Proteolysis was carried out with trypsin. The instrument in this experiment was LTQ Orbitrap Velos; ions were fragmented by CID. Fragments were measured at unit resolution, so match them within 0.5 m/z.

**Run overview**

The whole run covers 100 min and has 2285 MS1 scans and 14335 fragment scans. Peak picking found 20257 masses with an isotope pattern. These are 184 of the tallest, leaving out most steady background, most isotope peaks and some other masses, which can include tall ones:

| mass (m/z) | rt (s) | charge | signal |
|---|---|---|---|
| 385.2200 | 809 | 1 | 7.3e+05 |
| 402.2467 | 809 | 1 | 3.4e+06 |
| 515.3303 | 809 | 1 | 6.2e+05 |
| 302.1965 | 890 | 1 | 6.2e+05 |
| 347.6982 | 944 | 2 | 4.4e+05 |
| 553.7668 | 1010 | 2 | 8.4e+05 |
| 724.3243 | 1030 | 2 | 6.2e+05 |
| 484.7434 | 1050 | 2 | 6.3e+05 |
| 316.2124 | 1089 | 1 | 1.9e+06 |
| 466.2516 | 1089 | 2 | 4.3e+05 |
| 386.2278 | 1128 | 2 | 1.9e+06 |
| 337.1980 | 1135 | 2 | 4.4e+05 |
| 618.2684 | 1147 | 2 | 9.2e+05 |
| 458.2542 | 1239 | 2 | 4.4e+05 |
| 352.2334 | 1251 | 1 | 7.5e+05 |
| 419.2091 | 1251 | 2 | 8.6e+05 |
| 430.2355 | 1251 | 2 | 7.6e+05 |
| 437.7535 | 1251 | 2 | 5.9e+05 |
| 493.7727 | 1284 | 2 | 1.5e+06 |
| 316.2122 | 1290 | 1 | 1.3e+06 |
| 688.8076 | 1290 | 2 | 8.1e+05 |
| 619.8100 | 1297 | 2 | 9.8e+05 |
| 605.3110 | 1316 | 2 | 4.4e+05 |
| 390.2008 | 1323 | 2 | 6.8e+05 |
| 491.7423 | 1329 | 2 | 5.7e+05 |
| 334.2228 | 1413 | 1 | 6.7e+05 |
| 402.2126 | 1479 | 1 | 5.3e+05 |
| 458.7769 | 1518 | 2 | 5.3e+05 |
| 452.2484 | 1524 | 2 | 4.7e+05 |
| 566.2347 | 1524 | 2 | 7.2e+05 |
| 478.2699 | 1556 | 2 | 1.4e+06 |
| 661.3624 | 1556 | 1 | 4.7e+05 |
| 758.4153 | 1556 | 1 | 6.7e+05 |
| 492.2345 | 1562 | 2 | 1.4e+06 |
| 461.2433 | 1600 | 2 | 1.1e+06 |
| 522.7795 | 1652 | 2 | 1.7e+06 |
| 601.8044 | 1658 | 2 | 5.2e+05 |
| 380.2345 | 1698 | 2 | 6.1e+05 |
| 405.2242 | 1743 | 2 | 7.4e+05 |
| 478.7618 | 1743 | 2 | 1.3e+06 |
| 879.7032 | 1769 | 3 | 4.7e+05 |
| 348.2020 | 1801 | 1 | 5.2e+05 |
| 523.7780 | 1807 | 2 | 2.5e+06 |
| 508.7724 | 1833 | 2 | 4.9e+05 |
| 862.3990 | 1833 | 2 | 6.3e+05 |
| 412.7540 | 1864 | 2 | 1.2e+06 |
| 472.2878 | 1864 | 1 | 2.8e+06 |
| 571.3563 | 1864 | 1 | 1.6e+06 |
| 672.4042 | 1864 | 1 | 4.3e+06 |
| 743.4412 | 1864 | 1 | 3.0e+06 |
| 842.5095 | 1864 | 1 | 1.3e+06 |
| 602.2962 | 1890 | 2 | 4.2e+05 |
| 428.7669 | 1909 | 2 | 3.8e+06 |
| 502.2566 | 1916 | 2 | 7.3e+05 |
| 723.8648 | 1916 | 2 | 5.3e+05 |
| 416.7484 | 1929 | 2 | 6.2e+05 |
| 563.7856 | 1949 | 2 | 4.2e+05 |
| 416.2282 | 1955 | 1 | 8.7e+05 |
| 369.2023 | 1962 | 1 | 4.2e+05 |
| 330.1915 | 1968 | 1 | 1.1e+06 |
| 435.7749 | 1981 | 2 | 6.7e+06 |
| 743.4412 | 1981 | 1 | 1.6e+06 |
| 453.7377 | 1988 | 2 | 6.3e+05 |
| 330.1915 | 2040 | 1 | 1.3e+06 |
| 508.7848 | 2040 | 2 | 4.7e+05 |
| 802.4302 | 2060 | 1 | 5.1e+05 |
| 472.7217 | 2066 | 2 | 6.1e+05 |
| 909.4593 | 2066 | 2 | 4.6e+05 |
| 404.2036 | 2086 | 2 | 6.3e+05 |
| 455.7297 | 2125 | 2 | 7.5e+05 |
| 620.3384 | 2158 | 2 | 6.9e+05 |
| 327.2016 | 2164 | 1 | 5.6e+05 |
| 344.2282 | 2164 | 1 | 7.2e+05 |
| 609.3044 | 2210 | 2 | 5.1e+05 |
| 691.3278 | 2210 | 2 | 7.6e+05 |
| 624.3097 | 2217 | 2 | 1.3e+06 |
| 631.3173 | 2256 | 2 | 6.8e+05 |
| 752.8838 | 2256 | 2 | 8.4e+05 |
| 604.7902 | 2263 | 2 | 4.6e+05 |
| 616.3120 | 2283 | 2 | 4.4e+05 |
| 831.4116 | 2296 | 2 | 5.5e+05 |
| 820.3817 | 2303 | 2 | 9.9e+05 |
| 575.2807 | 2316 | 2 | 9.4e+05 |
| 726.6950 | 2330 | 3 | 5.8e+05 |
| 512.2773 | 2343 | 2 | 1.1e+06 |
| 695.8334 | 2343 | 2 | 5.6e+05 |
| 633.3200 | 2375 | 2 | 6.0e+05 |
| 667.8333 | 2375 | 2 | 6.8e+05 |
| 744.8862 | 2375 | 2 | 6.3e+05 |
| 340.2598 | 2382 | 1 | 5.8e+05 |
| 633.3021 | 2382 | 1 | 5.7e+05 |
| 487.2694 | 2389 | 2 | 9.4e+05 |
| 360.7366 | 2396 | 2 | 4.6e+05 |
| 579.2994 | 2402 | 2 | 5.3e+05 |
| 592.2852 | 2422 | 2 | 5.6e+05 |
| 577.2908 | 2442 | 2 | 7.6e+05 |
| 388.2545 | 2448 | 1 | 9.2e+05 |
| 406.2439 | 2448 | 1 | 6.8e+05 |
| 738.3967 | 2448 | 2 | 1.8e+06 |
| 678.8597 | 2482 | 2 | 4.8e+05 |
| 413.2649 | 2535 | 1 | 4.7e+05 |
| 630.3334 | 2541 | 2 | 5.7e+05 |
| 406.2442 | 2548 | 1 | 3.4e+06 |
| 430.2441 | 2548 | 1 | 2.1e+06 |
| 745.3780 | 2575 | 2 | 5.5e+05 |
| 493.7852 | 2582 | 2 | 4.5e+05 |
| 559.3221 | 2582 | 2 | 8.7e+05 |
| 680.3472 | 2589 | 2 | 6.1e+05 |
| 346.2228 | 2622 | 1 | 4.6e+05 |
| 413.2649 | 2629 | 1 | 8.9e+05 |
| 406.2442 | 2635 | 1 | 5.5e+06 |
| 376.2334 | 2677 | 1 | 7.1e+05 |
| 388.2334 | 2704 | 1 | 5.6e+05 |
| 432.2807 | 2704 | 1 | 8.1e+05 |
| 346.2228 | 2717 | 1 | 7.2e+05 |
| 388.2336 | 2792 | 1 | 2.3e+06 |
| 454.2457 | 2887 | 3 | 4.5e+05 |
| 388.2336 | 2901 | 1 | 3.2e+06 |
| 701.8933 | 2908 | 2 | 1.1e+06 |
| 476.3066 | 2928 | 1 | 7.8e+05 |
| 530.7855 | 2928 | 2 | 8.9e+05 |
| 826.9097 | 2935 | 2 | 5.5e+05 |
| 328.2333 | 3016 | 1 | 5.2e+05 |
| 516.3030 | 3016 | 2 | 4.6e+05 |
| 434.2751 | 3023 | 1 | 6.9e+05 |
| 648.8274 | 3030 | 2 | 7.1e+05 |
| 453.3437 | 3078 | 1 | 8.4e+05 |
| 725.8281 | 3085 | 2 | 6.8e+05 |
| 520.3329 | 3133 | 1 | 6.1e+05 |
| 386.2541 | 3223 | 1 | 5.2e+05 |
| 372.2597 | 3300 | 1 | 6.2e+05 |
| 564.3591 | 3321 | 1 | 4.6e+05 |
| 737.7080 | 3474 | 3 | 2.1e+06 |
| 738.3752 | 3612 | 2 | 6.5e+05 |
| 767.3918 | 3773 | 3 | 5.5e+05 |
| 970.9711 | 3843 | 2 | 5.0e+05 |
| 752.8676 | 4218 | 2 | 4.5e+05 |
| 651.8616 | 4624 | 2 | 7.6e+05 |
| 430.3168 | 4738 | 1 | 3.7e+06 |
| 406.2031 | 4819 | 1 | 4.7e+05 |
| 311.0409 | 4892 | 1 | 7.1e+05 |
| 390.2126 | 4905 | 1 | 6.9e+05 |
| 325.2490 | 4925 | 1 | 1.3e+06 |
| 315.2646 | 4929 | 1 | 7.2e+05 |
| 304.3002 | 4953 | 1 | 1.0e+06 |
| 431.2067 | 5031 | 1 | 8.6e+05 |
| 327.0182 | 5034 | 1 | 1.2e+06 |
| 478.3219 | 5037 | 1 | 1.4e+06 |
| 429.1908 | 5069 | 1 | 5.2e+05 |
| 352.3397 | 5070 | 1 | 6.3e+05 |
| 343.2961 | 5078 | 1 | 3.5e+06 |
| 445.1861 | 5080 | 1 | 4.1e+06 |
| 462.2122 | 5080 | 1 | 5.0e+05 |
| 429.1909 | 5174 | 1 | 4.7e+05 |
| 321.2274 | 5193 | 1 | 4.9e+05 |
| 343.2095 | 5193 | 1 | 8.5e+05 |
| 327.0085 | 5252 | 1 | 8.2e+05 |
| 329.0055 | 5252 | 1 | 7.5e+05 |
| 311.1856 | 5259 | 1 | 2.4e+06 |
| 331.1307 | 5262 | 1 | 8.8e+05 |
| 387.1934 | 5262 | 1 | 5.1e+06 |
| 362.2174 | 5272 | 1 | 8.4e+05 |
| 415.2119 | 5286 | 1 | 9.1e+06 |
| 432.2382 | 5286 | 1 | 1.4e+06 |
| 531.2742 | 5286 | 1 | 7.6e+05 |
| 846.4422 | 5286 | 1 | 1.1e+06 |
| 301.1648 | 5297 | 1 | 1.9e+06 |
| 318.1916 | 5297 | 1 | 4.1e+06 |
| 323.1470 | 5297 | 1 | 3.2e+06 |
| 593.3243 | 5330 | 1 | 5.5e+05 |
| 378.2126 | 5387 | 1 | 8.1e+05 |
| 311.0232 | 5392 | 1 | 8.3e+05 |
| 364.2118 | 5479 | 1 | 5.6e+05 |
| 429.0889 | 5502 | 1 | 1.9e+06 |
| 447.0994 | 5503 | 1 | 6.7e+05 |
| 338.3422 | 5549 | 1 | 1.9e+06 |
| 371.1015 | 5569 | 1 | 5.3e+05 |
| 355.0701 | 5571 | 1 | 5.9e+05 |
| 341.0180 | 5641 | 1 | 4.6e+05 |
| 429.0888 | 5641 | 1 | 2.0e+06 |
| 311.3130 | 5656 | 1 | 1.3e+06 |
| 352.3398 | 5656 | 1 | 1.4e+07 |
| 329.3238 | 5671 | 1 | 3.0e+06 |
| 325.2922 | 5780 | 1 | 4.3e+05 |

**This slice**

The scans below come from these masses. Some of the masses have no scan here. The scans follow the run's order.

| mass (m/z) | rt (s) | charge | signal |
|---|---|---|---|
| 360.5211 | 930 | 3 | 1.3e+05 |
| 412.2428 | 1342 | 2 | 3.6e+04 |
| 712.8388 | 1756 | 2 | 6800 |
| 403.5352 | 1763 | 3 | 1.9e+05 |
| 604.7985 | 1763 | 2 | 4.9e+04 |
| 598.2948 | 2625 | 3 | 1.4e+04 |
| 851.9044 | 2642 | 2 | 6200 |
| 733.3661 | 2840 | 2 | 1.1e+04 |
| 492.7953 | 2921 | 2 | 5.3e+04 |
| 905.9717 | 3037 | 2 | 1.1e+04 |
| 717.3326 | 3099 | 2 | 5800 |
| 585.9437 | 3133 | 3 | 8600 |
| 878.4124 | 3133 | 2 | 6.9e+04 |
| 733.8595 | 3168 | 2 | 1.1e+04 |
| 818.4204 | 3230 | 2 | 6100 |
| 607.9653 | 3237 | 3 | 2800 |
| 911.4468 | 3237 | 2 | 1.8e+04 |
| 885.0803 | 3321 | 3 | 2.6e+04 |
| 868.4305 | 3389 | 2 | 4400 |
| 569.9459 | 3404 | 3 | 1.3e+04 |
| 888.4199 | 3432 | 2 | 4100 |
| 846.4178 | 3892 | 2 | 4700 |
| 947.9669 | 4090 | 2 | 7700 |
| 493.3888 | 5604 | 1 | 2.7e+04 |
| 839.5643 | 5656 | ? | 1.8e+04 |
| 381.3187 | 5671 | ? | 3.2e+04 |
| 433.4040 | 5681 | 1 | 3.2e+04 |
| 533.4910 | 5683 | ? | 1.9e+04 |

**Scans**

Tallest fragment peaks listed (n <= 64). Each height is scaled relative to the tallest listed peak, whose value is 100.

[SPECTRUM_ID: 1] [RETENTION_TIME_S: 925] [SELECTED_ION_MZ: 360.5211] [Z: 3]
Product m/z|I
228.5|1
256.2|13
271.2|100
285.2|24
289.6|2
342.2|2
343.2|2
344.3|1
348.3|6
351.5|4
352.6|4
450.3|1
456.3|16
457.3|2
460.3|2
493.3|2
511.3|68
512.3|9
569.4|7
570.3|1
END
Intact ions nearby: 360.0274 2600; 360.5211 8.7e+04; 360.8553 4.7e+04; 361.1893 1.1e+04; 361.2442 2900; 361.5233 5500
Assigned peaks:
* 511.3 = y4
* 285.2 = b5^2+
* 456.3 = b4
* 256.2 = y4^2+
* 512.3 = y4 M+1
* 569.4 = b5
* 348.3 = y3
* 457.3 = b4 M+1
* 570.3 = b5 M+1
Possible sequences:
- SRDPIYSNK (fairly confident)

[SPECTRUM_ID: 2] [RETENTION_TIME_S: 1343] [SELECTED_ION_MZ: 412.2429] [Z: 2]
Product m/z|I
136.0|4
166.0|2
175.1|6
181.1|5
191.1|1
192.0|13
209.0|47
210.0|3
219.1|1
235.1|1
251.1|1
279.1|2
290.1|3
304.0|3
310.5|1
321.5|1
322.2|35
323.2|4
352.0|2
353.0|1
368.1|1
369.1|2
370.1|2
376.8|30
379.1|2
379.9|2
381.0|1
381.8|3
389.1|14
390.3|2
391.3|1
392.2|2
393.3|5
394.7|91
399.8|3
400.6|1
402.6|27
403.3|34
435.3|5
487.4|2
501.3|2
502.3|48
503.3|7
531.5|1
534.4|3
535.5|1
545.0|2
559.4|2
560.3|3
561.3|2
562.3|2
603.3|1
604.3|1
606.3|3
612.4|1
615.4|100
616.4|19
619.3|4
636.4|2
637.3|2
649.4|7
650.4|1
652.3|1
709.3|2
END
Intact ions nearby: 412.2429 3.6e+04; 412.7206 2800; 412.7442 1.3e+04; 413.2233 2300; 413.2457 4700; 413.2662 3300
Assigned peaks:
* 615.4 = y5
* 502.3 = y4
* 209.0 = b2
* 322.2 = b3
* 403.3 = parent-18^2+
* 376.8 = y6^2+
* 616.4 = y5 M+1
* 389.1 = y3
* 192.0 = b2-17
* 649.4 = b6
* 503.3 = y4 M+1
* 175.1 = y1
* 435.3 = b4
* 181.1 = a2
* 534.4 = b5
* 290.1 = y2
* 390.3 = y3 M+1
* 650.4 = b6 M+1
* 535.5 = b5 M+1
Possible sequences:
- AHLLVDR (confident)

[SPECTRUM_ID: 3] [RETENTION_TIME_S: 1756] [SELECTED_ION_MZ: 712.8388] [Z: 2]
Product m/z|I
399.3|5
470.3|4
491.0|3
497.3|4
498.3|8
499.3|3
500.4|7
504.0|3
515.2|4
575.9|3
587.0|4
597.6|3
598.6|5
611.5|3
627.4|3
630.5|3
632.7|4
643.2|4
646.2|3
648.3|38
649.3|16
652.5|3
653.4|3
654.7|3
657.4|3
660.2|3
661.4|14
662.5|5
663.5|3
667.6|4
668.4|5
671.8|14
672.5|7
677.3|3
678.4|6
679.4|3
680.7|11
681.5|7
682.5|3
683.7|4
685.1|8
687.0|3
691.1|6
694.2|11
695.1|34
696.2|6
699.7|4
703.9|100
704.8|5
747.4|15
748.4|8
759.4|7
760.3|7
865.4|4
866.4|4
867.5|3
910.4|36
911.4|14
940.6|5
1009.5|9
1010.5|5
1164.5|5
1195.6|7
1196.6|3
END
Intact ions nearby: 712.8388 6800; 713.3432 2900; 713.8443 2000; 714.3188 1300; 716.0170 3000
Assigned peaks:
* 703.9 = parent-18^2+
* 648.3 = y6
* 910.4 = y8
* 649.3 = y6 M+1
* 747.4 = y7
* 911.4 = y8 M+1
* 661.4 = b6-17
* 1009.5 = y9
* 498.3 = b5-17
* 748.4 = y7 M+1
* 1195.6 = y11
* 760.3 = b7-17
* 759.4 = b7-18
* 678.4 = b6
* 662.5 = b6-17 M+1
* 1010.5 = y9 M+1
* 1164.5 = b11-17
* 497.3 = b5-18
* 515.2 = b5
* 1196.6 = y11 M+1
* 679.4 = b6 M+1
* 499.3 = b5-17 M+1
Possible sequences:
- QTGEVYVGM(+15.99)EAPK (fairly confident)

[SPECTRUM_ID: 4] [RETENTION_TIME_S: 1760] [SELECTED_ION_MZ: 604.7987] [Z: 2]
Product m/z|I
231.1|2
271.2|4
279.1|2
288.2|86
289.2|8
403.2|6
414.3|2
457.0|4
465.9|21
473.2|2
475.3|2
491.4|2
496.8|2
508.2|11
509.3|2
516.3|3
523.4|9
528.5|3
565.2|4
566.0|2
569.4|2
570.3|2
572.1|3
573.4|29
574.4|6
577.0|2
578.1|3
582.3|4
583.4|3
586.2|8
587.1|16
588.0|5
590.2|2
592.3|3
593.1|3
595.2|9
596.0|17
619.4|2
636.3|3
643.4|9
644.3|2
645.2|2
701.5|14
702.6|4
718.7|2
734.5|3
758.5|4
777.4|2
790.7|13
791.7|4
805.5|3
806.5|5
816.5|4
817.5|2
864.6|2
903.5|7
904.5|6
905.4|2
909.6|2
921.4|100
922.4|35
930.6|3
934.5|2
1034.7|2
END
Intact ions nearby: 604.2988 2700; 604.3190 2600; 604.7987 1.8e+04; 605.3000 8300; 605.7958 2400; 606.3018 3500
Assigned peaks:
* 921.4 = b8
* 288.2 = y2
* 922.4 = b8 M+1
* 573.4 = y5
* 596.0 = parent-18^2+
* 701.5 = y6
* 508.2 = b4
* 523.4 = y9^2+
* 903.5 = b8-18
* 574.4 = y5 M+1
* 403.2 = y3
* 806.5 = b7
* 271.2 = y2-17
* 702.6 = y6 M+1
* 816.5 = y7
* 636.3 = b5
* 516.3 = y4
* 817.5 = y7 M+1
* 509.3 = b4 M+1
Possible sequences:
- YNDDKGIDLR (confident)

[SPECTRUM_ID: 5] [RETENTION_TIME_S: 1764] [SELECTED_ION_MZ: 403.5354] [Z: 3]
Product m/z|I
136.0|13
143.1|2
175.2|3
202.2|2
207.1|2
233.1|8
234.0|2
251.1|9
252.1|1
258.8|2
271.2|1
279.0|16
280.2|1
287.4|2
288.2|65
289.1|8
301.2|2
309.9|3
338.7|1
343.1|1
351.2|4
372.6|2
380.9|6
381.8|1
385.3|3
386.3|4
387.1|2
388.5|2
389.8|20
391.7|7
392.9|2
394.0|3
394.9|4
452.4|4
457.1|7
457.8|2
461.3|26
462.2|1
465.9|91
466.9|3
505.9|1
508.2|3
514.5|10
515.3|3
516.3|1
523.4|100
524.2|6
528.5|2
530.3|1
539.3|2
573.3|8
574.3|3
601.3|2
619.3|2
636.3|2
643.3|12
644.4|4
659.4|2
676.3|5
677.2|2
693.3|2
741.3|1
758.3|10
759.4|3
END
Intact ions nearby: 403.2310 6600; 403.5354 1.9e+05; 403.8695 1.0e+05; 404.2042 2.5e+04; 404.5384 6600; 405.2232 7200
Same neutral mass as scan 4, at another charge and at about the same time. The peaks in common include that scan's b4, y2, y5 and y9^2+.
Assigned peaks:
* 523.4 = y9^2+
* 465.9 = y8^2+
* 288.2 = y2
* 461.3 = b8^2+
* 136.0 = imm. Y
* 514.5 = y9-18^2+
* 573.3 = y5
* 351.2 = y6^2+
* 175.2 = y1
* 385.3 = y3-18
* 508.2 = b4
* 574.3 = y5 M+1
* 693.3 = b6
Possible sequences:
- YNDDKGIDLR (confident)

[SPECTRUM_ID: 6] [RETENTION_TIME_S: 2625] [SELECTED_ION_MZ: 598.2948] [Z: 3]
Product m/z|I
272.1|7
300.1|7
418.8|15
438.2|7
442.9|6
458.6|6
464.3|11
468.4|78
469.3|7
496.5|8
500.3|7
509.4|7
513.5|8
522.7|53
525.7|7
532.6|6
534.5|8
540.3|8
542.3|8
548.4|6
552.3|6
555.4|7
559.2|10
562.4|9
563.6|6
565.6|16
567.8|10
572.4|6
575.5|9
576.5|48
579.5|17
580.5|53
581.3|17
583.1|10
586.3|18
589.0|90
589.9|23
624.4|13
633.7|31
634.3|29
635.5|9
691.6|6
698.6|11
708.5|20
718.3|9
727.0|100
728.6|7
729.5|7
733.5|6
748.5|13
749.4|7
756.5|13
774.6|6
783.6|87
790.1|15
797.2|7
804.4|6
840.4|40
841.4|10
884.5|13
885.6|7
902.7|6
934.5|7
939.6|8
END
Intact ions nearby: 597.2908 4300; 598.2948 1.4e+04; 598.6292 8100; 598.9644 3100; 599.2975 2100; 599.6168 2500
Assigned peaks:
* 727.0 = y13^2+
* 783.6 = y14^2+
* 468.4 = y8^2+
* 522.7 = y14^3+
* 576.5 = y10^2+
* 633.7 = y11^2+
* 708.5 = y6
* 418.8 = y7^2+
* 464.3 = y4
* 698.6 = y12^2+
* 509.4 = b5-18
* 525.7 = y9^2+
Possible sequences:
- QVLGEDTDVKDEAAFR (confident)

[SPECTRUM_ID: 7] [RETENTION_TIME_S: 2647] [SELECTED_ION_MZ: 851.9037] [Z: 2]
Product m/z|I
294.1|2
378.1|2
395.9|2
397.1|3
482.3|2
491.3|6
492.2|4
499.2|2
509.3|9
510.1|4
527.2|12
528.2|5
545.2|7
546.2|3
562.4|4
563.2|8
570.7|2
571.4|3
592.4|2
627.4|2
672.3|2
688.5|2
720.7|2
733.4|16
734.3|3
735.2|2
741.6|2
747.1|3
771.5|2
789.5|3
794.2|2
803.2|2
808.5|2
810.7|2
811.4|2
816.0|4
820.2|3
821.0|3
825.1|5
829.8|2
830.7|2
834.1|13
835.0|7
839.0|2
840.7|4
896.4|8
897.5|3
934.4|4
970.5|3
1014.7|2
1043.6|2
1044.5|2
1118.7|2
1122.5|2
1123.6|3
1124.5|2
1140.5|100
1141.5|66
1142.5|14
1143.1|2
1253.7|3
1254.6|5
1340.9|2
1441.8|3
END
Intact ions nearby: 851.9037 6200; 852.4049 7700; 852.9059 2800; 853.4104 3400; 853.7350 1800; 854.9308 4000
Assigned peaks:
* 1140.5 = y10
* 733.4 = y7
* 896.4 = y8
* 563.2 = b6
* 545.2 = b6-18
* 491.3 = y4
* 562.4 = y5
* 970.5 = b9
* 734.3 = y7 M+1
* 789.5 = b8-18
* 1253.7 = y11
* 897.5 = y8 M+1
* 1043.6 = y9
* 627.4 = y11^2+
* 808.5 = y15^2+
* 1122.5 = y10-18
Possible sequences:
- SSSTSLPFYGNATQSR (confident)

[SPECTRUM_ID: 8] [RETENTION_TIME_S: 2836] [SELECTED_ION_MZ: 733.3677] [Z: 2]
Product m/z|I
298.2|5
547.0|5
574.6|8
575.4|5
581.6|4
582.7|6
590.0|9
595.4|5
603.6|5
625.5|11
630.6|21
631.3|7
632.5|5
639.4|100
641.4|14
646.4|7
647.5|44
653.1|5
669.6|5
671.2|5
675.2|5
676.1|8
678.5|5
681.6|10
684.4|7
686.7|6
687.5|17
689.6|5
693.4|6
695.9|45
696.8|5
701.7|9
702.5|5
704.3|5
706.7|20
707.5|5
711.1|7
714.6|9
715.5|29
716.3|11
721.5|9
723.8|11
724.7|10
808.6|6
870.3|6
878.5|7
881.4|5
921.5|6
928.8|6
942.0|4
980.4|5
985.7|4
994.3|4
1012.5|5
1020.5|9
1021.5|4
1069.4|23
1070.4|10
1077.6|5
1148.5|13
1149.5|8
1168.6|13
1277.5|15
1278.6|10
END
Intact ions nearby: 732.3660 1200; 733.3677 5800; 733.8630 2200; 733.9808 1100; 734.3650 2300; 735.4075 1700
Assigned peaks:
* 639.4 = b13^2+
* 695.9 = b14^2+
* 1069.4 = y11
* 1277.5 = b13
* 641.4 = y13^2+
* 1148.5 = b12
* 1168.6 = y12
* 1278.6 = b13 M+1
* 1070.4 = y11 M+1
* 1020.5 = b10
* 1149.5 = b12 M+1
* 878.5 = a9
* 631.3 = y7
* 1012.5 = y10
* 298.2 = b3
* 1077.6 = b11
* 994.3 = y10-18
* 1021.5 = b10 M+1
Possible sequences:
- LAIVGDEHANGAELG (confident)

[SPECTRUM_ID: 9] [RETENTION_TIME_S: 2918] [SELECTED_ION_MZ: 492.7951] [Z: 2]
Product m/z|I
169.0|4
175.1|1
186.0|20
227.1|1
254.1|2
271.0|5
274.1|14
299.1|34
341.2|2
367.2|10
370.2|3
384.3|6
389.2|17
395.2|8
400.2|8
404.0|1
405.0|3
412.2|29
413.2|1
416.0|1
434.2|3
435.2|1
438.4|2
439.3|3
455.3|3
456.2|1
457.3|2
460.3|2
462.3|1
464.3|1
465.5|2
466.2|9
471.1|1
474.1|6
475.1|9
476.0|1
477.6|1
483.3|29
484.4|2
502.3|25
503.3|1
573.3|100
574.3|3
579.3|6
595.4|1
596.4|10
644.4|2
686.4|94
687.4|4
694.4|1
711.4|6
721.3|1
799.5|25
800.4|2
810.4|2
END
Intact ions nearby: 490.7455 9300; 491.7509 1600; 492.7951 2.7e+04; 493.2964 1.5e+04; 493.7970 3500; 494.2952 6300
Assigned peaks:
* 573.3 = y5
* 686.4 = y6
* 299.1 = b3
* 412.2 = b4
* 483.3 = b5
* 799.5 = y7
* 502.3 = y4
* 186.0 = b2
* 274.1 = y2
* 466.2 = b5-17
* 395.2 = b4-17
* 400.2 = y7^2+
* 711.4 = b7
* 384.3 = a4
* 687.4 = y6 M+1
* 169.0 = b2-17
* 574.3 = y5 M+1
* 455.3 = a5
* 484.4 = b5 M+1
* 810.4 = b8
* 800.4 = y7 M+1
* 413.2 = b4 M+1
* 503.3 = y4 M+1
Possible sequences:
- QGLLAEVVR (confident)

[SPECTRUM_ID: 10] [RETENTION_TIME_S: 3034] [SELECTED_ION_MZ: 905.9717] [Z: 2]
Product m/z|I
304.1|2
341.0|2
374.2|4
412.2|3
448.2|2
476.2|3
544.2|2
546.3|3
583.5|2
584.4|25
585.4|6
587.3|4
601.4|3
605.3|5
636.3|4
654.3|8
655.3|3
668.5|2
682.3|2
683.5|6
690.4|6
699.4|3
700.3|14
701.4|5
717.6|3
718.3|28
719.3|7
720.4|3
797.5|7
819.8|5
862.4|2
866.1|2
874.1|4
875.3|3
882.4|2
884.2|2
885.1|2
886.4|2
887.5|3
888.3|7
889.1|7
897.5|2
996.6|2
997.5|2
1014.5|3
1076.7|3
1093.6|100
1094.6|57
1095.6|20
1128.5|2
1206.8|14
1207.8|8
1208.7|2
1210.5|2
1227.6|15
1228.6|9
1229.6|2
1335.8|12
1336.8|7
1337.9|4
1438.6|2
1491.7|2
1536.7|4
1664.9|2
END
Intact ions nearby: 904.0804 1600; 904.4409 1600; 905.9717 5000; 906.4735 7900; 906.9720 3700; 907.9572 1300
Assigned peaks:
* 1093.6 = y10
* 1094.6 = y10 M+1
* 718.3 = b7
* 584.4 = y5
* 1227.6 = b12
* 700.3 = b7-18
* 1206.8 = y11
* 1335.8 = y12
* 1228.6 = b12 M+1
* 1207.8 = y11 M+1
* 719.3 = b7 M+1
* 1336.8 = y12 M+1
* 690.4 = a7
* 585.4 = y5 M+1
* 683.5 = y6
* 605.3 = b6
* 701.4 = b7-18 M+1
* 587.3 = b6-18
* 374.2 = y3
* 1536.7 = b15
* 476.2 = b5
* 1014.5 = b10
* 1076.7 = y10-17
* 996.6 = y9
* 1664.9 = b16
* 886.4 = b9
* 448.2 = a5
* 1128.5 = b11
* 1210.5 = b12-17
Possible sequences:
- GDM(+15.99)GVEIPAQNVPIVQK (confident)

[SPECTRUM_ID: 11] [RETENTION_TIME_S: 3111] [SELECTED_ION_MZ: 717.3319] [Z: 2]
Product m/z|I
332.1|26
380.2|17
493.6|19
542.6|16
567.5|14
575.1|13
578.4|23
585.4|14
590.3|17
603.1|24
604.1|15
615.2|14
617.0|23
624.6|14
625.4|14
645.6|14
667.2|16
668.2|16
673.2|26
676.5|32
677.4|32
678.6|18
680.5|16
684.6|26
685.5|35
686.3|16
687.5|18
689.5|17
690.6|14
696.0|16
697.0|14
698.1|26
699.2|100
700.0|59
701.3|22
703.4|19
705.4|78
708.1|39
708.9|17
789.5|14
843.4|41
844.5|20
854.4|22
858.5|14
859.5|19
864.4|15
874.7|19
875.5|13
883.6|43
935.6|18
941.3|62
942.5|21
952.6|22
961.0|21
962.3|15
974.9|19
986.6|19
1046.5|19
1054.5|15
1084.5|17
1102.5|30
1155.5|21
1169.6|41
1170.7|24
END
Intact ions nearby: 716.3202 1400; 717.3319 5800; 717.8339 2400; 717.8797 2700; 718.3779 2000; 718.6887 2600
Assigned peaks:
* 941.3 = y8
* 1169.6 = y10
* 708.1 = parent-18^2+
* 1102.5 = b9
* 332.1 = y3
* 1170.7 = y10 M+1
* 854.4 = y7
* 1155.5 = b10-18
* 942.5 = y8 M+1
* 380.2 = b3
* 1084.5 = b9-18
* 1054.5 = y9
* 585.4 = y10^2+
Possible sequences:
- TYDLSEMYVANK (doubtful)
- TYDLSEM(+15.99)FVANK (doubtful)
More than one sequence is compatible with the scan.

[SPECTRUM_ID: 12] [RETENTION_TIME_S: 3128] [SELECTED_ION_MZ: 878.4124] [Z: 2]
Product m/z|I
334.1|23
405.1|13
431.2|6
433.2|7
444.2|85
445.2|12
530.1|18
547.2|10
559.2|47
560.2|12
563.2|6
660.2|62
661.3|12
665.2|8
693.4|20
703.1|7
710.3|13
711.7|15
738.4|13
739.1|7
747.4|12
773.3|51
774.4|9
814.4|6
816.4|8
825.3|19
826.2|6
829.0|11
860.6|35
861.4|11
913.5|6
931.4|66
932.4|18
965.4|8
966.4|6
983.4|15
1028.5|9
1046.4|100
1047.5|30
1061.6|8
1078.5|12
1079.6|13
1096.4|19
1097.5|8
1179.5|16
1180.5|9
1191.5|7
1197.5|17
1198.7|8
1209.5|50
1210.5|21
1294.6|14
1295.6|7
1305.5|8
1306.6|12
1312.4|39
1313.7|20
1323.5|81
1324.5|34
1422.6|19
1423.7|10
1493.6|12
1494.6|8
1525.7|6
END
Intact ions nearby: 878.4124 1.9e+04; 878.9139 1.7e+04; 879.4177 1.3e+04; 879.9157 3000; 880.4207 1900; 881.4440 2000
Assigned peaks:
* 1046.4 = y10
* 444.2 = y4
* 1323.5 = y12
* 931.4 = y9
* 660.2 = y6
* 773.3 = y7
* 1209.5 = y11
* 559.2 = y5
* 1312.4 = b12
* 1324.5 = y12 M+1
* 1047.5 = y10 M+1
* 334.1 = b3
* 1210.5 = y11 M+1
* 693.4 = b6-17
* 1096.4 = b10
* 825.3 = b7
* 1422.6 = y13
* 932.4 = y9 M+1
* 530.1 = b5-17
* 1197.5 = b11
* 1179.5 = b11-18
* 983.4 = b9
* 711.7 = y13^2+
* 1294.6 = b12-18
* 738.4 = y14-18^2+
* 710.3 = b6
* 747.4 = y14^2+
* 1078.5 = b10-18
* 661.3 = y6 M+1
* 1493.6 = y14
* 560.2 = y5 M+1
* 445.2 = y4 M+1
* 829.0 = y15^2+
* 547.2 = b5
* 1423.7 = y13 M+1
* 1028.5 = y10-18
* 774.4 = y7 M+1
* 965.4 = b9-18
* 1494.6 = y14 M+1
* 1305.5 = y12-18
* 1097.5 = b10 M+1
* 1198.7 = b11 M+1
* 433.2 = b4
* 1191.5 = y11-18
* 913.5 = y9-18
* 826.2 = b7 M+1
Possible sequences:
- VYAVNYDGTLTDPDGR (confident)

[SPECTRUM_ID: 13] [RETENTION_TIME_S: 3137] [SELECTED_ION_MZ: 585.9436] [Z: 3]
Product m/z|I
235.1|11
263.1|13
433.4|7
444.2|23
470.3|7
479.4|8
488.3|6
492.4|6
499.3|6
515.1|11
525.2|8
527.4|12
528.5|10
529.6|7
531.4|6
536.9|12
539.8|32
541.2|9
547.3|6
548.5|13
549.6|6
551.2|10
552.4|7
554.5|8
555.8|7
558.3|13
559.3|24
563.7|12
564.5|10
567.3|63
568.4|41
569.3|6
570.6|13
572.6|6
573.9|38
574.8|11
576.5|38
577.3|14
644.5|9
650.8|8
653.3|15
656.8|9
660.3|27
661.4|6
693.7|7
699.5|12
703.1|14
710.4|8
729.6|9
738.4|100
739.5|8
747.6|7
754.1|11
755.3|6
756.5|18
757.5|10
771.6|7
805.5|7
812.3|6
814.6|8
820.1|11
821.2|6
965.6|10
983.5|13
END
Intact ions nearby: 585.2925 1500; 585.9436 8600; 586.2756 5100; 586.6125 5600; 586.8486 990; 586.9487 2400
Same neutral mass as scan 12, in a different charge state and at about the same time. Recurring here: that scan's b4, b5, b6, b9, y4, y5, y6 and y14^2+.
Assigned peaks:
* 738.4 = y14-18^2+
* 539.8 = b10-18^2+
* 660.3 = y6
* 559.3 = y5
* 444.2 = y4
* 653.3 = y12-18^2+
* 983.5 = b9
* 263.1 = b2
* 820.1 = y15-18^2+
* 235.1 = a2
* 656.8 = b12^2+
* 710.4 = b6
* 747.6 = y14^2+
* 433.4 = b4
* 661.4 = y6 M+1
* 547.3 = b5
* 492.4 = b9^2+
Possible sequences:
- VYAVNYDGTLTDPDGR (confident)

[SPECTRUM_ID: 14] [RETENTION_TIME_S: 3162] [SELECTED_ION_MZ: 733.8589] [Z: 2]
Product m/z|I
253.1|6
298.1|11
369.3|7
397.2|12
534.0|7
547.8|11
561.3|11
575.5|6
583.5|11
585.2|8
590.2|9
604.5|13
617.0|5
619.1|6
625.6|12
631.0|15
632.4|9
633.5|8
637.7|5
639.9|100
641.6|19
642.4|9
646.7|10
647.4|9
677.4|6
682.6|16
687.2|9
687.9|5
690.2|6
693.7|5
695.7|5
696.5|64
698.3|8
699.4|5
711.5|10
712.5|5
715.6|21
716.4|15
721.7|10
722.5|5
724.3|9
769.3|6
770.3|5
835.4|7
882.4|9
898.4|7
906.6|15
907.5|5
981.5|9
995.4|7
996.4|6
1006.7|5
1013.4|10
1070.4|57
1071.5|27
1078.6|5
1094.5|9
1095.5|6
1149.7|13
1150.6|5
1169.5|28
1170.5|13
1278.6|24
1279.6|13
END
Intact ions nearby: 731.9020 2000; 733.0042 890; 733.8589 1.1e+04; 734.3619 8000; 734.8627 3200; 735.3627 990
Assigned peaks:
* 639.9 = b13^2+
* 696.5 = b14^2+
* 1070.4 = y11
* 1169.5 = y12
* 1071.5 = y11 M+1
* 1278.6 = b13
* 906.6 = b9
* 1279.6 = b13 M+1
* 1170.5 = y12 M+1
* 1149.7 = b12
* 397.2 = b4
* 561.3 = y6
* 298.1 = b3
* 1013.4 = y10
* 632.4 = y7
* 585.2 = y12^2+
* 698.3 = b7
* 995.4 = y10-18
* 369.3 = a4
* 898.4 = y9
* 835.4 = b8
* 769.3 = y8
* 677.4 = y14^2+
* 1150.6 = b12 M+1
* 1078.6 = b11
* 907.5 = b9 M+1
Possible sequences:
- LAIVGDEHAN(+0.98)GAELG (fairly confident)

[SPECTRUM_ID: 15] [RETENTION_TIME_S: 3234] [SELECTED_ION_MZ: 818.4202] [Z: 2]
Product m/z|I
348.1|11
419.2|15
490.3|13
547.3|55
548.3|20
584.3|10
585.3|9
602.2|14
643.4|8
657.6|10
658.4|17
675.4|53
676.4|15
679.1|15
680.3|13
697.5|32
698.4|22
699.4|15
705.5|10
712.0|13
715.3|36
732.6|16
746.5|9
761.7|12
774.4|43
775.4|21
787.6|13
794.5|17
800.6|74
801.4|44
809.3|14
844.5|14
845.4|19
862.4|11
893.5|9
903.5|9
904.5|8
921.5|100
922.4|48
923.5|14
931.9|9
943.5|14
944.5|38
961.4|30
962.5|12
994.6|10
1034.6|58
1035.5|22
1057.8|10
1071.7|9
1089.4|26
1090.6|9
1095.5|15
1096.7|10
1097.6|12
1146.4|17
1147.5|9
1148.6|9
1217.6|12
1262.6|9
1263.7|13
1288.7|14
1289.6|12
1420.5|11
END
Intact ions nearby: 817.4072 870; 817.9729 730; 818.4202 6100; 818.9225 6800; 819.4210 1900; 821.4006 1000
Assigned peaks:
* 921.5 = y10
* 1034.6 = y11
* 547.3 = y7
* 675.4 = y8
* 922.4 = y10 M+1
* 774.4 = y9
* 715.3 = b7
* 697.5 = b7-18
* 961.4 = b9
* 1035.5 = y11 M+1
* 775.4 = y9 M+1
* 548.3 = y7 M+1
* 845.4 = b8-17
* 658.4 = y14-18^2+ or y8-17
* 419.2 = y5
* 676.4 = y8 M+1
* 809.3 = parent-18^2+
* 844.5 = b8-18
* 1288.7 = b13
* 602.2 = b6
* 943.5 = b9-18
* 490.3 = y6
* 1289.6 = b13 M+1
* 962.5 = b9 M+1
* 1217.6 = b12
* 761.7 = y16^2+
* 348.1 = y4
* 862.4 = b8
* 584.3 = b6-18
* 903.5 = y10-18
* 1262.6 = y13
Possible sequences:
- NTSADLLFVQGAAGSGK (confident)

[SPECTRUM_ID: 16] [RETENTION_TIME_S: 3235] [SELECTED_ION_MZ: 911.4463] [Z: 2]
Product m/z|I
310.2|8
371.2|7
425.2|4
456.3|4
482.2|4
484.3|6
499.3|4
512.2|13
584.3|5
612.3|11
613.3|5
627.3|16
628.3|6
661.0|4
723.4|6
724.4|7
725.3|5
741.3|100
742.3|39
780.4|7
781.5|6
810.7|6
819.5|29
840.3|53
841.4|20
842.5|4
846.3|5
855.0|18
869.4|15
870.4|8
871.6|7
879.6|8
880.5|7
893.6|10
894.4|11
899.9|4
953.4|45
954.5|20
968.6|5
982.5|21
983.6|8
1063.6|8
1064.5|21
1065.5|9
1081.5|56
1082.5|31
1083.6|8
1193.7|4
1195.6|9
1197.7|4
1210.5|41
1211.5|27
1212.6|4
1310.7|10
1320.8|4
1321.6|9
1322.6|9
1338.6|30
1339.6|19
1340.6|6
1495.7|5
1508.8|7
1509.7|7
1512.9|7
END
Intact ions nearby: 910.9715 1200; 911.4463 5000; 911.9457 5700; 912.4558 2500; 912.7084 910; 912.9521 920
Assigned peaks:
* 741.3 = y6
* 1081.5 = y9
* 840.3 = y7
* 953.4 = y8
* 1210.5 = y10
* 742.3 = y6 M+1
* 1082.5 = y9 M+1
* 1338.6 = y11
* 819.5 = y14^2+
* 1211.5 = y10 M+1
* 1064.5 = b10-17
* 982.5 = b9
* 954.5 = y8 M+1
* 841.4 = y7 M+1
* 1339.6 = y11 M+1
* 855.0 = y15^2+
* 627.3 = y5
* 869.4 = b8
* 512.2 = y4
* 612.3 = b6
* 1310.7 = b12
* 1321.6 = y11-17
* 1322.6 = y11-17 M+1
* 1065.5 = b10-17 M+1
* 1195.6 = b11
* 1063.6 = b10-18
* 870.4 = b8 M+1
* 983.6 = b9 M+1
* 310.2 = y2
* 1509.7 = y13 M+1
* 371.2 = b4
* 724.4 = b7-17
* 1508.8 = y13
* 628.3 = y5 M+1
* 484.3 = b5
* 723.4 = b7-18
* 613.3 = b6 M+1
* 584.3 = a6
* 1495.7 = b14-17
* 425.2 = y3
* 456.3 = a5
Possible sequences:
- IAEGLQEQLVNDSDYK (confident)

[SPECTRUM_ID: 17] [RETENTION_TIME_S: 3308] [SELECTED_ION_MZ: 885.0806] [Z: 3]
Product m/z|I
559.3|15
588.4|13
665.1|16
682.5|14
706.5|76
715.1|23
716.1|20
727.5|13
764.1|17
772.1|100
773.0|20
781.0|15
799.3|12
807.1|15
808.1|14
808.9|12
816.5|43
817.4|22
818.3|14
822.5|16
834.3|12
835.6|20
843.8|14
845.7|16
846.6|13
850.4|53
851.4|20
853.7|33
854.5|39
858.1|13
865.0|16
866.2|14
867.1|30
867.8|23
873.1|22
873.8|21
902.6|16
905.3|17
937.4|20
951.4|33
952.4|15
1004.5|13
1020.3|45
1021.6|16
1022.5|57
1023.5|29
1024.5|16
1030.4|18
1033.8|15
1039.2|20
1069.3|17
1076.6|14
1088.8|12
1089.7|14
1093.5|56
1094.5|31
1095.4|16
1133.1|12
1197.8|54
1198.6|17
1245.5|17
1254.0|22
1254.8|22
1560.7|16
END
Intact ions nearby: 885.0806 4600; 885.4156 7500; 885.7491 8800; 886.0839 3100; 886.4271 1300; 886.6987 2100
Assigned peaks:
* 772.1 = b16-18^2+
* 1022.5 = y9
* 1093.5 = y10
* 1197.8 = b24^2+
* 850.4 = y7
* 1020.3 = b11
* 816.5 = b17^2+
* 951.4 = y8
* 1094.5 = y10 M+1
* 1023.5 = y9 M+1
* 1039.2 = y20^2+
* 851.4 = y7 M+1
* 1245.5 = b13
* 905.3 = b10
* 1560.7 = b16
* 902.6 = b19^2+
* 1033.8 = b21^2+
* 952.4 = y8 M+1
* 781.0 = b16^2+
* 1089.7 = y21^2+
* 588.4 = y5
* 834.3 = b9
* 1133.1 = b23^2+
Possible sequences:
- EAAGFTGEAADPQTTIAATDM(+15.99)AQELK (fairly confident)

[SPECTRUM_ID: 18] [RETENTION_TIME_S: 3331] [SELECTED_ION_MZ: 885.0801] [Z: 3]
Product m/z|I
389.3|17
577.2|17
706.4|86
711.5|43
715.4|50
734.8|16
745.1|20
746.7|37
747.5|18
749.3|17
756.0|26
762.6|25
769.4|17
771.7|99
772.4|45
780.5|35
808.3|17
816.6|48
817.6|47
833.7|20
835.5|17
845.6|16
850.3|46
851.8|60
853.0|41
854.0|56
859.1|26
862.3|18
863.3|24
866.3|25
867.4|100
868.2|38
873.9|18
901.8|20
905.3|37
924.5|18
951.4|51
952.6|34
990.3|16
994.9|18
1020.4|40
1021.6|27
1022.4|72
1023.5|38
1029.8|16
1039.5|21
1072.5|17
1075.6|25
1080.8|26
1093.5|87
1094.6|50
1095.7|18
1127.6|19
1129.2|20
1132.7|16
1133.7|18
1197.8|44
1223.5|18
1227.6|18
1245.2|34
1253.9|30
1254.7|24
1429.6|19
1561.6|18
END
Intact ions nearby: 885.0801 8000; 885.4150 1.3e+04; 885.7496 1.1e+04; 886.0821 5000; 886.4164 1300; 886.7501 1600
Same precursor as scan 17 and at about the same time. Recurring here: scan 17's b10, b11, b17^2+, b24^2+, y7, y8, y9 and y10.
Assigned peaks:
* 1093.5 = y10
* 1022.4 = y9
* 851.8 = b18^2+
* 951.4 = y8
* 715.4 = b15-18^2+
* 1094.6 = y10 M+1
* 816.6 = b17^2+
* 850.3 = y7
* 1197.8 = b24^2+
* 1020.4 = b11
* 1023.5 = y9 M+1
* 905.3 = b10
* 952.6 = y8 M+1
* 1245.2 = b25-18^2+
* 1021.6 = b11 M+1
* 1075.6 = y10-18
* 1429.6 = b15-18
* 577.2 = b6
* 389.3 = y3
Possible sequences:
- EAAGFTGEAADPQTTIAATDM(+15.99)AQELK (fairly confident)

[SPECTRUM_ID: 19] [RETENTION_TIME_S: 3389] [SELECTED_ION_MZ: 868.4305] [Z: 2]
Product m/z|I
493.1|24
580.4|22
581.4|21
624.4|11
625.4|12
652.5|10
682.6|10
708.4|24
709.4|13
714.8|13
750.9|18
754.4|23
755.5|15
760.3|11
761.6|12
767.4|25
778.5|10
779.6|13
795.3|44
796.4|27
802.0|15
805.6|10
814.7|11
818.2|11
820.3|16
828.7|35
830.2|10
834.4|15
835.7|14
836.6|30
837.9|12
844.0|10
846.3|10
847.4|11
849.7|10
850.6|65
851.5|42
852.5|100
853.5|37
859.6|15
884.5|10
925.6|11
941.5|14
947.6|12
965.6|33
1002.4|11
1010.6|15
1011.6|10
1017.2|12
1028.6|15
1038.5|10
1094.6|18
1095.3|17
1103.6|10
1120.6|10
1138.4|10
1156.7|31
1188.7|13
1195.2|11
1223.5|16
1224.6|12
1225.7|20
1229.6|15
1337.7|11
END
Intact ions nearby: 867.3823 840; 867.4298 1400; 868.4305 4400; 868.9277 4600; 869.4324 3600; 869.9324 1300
Assigned peaks:
* 852.5 = y9
* 795.3 = y8
* 853.5 = y9 M+1
* 965.6 = y10
* 1156.7 = b12
* 796.4 = y8 M+1
* 708.4 = y7
* 754.4 = b7-17
* 580.4 = y5
* 1225.7 = b13-18
* 1094.6 = y11
* 1223.5 = y12
* 1028.6 = b10
* 859.6 = parent-18^2+
* 1010.6 = b10-18
* 941.5 = b9
* 709.4 = y7 M+1
* 1224.6 = y12 M+1
* 625.4 = b6-17
* 624.4 = b6-18
* 884.5 = b8
Possible sequences:
- ANTILEELGSGASAQM(+15.99)K (confident)

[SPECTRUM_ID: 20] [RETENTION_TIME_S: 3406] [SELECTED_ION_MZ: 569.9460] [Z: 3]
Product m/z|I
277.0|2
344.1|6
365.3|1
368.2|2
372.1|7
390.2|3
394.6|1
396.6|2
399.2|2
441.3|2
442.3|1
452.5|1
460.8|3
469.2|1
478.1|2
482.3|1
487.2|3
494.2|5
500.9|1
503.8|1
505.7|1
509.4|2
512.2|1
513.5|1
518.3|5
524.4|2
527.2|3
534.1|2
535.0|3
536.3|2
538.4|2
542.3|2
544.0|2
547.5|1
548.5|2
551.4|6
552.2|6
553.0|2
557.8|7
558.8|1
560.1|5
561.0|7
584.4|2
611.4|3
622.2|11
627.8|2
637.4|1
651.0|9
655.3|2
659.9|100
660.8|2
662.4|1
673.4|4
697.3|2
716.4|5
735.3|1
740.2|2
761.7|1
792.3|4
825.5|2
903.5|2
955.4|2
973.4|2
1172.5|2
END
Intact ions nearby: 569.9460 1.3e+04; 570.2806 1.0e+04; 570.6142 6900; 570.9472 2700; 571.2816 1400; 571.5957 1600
Assigned peaks:
* 659.9 = y12^2+
* 622.2 = y5
* 651.0 = y12-18^2+
* 372.1 = b3-18
* 518.3 = y9^2+
* 494.2 = y4
* 716.4 = y13^2+
* 792.3 = y7
* 673.4 = b6
* 460.8 = y8^2+
* 390.2 = b3
* 611.4 = y11^2+
* 509.4 = y9-18^2+
* 544.0 = b10^2+
Possible sequences:
- EFIPSVDQGLQEAM(+15.99)K (confident)

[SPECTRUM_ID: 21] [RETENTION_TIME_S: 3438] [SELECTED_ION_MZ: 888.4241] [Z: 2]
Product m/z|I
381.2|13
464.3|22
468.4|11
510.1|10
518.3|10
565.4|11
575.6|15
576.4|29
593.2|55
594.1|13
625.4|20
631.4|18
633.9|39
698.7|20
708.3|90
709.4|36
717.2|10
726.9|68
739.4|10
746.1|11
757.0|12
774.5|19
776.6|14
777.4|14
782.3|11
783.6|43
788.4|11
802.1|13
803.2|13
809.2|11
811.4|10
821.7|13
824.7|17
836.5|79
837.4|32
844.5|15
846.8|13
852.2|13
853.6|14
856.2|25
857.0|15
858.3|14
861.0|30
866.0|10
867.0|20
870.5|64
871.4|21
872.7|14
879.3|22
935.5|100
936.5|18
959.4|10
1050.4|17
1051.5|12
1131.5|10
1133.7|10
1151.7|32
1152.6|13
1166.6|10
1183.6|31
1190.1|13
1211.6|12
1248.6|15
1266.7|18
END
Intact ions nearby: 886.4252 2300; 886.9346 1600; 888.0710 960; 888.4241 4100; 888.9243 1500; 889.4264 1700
Compared with scan 6, the neutral mass is about 17.03 Da lighter. Shared peaks include scan 6's y4, y6, y8^2+, y11^2+, y13^2+ and y14^2+.
Assigned peaks:
* 935.5 = y8
* 708.3 = y6
* 836.5 = y7
* 726.9 = y13^2+
* 593.2 = y5
* 783.6 = y14^2+
* 633.9 = y11^2+
* 709.4 = y6 M+1
* 837.4 = y7 M+1
* 1151.7 = y10
* 1183.6 = b11
* 576.4 = y10^2+ or y5-17
* 464.3 = y4
* 625.4 = b6
* 1266.7 = y11
* 936.5 = y8 M+1
* 1050.4 = y9 or b10-18
* 1248.6 = y11-18
* 594.1 = y5 M+1
* 1152.6 = y10 M+1
* 381.2 = b4
* 468.4 = y8^2+
* 1166.6 = b11-17
Possible sequences:
- (-17.03)-QVLGEDTDVKDEAAFR (confident)

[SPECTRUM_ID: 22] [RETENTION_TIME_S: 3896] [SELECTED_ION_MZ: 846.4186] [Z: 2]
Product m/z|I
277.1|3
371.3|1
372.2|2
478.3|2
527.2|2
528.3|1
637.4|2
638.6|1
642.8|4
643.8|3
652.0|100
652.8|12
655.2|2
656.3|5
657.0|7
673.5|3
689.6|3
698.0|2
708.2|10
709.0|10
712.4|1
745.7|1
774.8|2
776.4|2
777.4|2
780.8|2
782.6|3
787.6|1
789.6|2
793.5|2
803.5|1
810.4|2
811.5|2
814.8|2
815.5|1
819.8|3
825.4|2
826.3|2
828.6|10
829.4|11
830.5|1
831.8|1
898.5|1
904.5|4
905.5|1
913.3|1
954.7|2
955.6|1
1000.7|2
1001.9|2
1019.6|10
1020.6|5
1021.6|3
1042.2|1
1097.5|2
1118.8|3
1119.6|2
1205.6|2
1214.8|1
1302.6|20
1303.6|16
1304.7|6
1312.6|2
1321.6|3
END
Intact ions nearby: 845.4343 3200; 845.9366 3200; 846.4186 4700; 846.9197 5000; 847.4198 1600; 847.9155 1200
Compared with scan 20, this peptide measures about 15.99 Da lighter. The peaks in common include that scan's b6. Shifted by that mass, divided by the ion's charge: that scan's y7 to 776.4, y12^2+ to 652.0, y13^2+ to 708.2.
Assigned peaks:
* 652.0 = y12^2+
* 1302.6 = y12
* 1303.6 = y12 M+1
* 1019.6 = y9
* 708.2 = y13^2+
* 1020.6 = y9 M+1
* 904.5 = y8
* 673.5 = b6
* 277.1 = b2
* 1118.8 = y10
* 776.4 = y7
* 1119.6 = y10 M+1
* 905.5 = y8 M+1
Possible sequences:
- EFIPSVDQGLQEAMK (confident)

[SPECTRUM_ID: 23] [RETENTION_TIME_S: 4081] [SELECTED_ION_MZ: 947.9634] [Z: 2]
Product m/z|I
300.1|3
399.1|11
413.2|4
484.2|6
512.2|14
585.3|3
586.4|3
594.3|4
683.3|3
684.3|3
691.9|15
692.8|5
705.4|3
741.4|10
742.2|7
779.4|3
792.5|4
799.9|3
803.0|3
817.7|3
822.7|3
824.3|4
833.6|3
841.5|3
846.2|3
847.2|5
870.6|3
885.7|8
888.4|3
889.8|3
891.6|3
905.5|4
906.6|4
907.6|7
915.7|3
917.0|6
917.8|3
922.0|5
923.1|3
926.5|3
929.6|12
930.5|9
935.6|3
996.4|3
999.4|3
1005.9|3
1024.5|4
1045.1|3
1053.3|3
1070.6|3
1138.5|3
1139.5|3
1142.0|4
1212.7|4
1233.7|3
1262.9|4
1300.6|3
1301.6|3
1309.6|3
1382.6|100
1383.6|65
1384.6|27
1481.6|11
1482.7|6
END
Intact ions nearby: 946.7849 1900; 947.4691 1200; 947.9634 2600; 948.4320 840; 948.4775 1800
Assigned peaks:
* 1382.6 = y12
* 1383.6 = y12 M+1
* 691.9 = y12^2+
* 512.2 = b5
* 1481.6 = y13
* 741.4 = y13^2+
* 484.2 = a5
* 1482.7 = y13 M+1
* 1024.5 = y9
* 824.3 = y7
* 413.2 = b4
* 594.3 = y5
* 1300.6 = b12
* 1138.5 = y10
* 1301.6 = b12 M+1
* 1070.6 = b10
* 300.1 = b3
* 870.6 = b8
Possible sequences:
- LDAIVPFNSLTEQDM(+15.99)GK selected as M+1 (confident)

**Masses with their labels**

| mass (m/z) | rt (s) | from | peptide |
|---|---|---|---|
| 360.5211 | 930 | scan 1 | SRDPIYSNK |
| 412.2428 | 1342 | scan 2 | AHLLVDR |
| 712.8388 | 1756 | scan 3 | QTGEVYVGM(+15.99)EAPK |
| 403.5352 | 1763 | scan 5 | YNDDKGIDLR |
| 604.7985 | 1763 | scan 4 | YNDDKGIDLR |
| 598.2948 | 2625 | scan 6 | QVLGEDTDVKDEAAFR |
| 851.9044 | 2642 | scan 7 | SSSTSLPFYGNATQSR |
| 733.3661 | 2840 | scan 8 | LAIVGDEHANGAELG |
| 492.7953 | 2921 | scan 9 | QGLLAEVVR |
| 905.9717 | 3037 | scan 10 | GDM(+15.99)GVEIPAQNVPIVQK |
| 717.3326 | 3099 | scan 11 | TYDLSEMYVANK (only a guess) |
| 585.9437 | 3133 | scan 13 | VYAVNYDGTLTDPDGR |
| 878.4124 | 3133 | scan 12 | VYAVNYDGTLTDPDGR |
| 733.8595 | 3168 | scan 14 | LAIVGDEHAN(+0.98)GAELG |
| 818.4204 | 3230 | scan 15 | NTSADLLFVQGAAGSGK |
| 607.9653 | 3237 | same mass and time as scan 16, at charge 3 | IAEGLQEQLVNDSDYK |
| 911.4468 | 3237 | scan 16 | IAEGLQEQLVNDSDYK |
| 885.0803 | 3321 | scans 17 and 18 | EAAGFTGEAADPQTTIAATDM(+15.99)AQELK |
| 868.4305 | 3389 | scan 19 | ANTILEELGSGASAQM(+15.99)K |
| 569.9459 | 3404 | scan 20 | EFIPSVDQGLQEAM(+15.99)K |
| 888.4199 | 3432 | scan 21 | (-17.03)-QVLGEDTDVKDEAAFR |
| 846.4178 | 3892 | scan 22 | EFIPSVDQGLQEAMK |
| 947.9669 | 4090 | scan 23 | LDAIVPFNSLTEQDM(+15.99)GK selected as M+1 |
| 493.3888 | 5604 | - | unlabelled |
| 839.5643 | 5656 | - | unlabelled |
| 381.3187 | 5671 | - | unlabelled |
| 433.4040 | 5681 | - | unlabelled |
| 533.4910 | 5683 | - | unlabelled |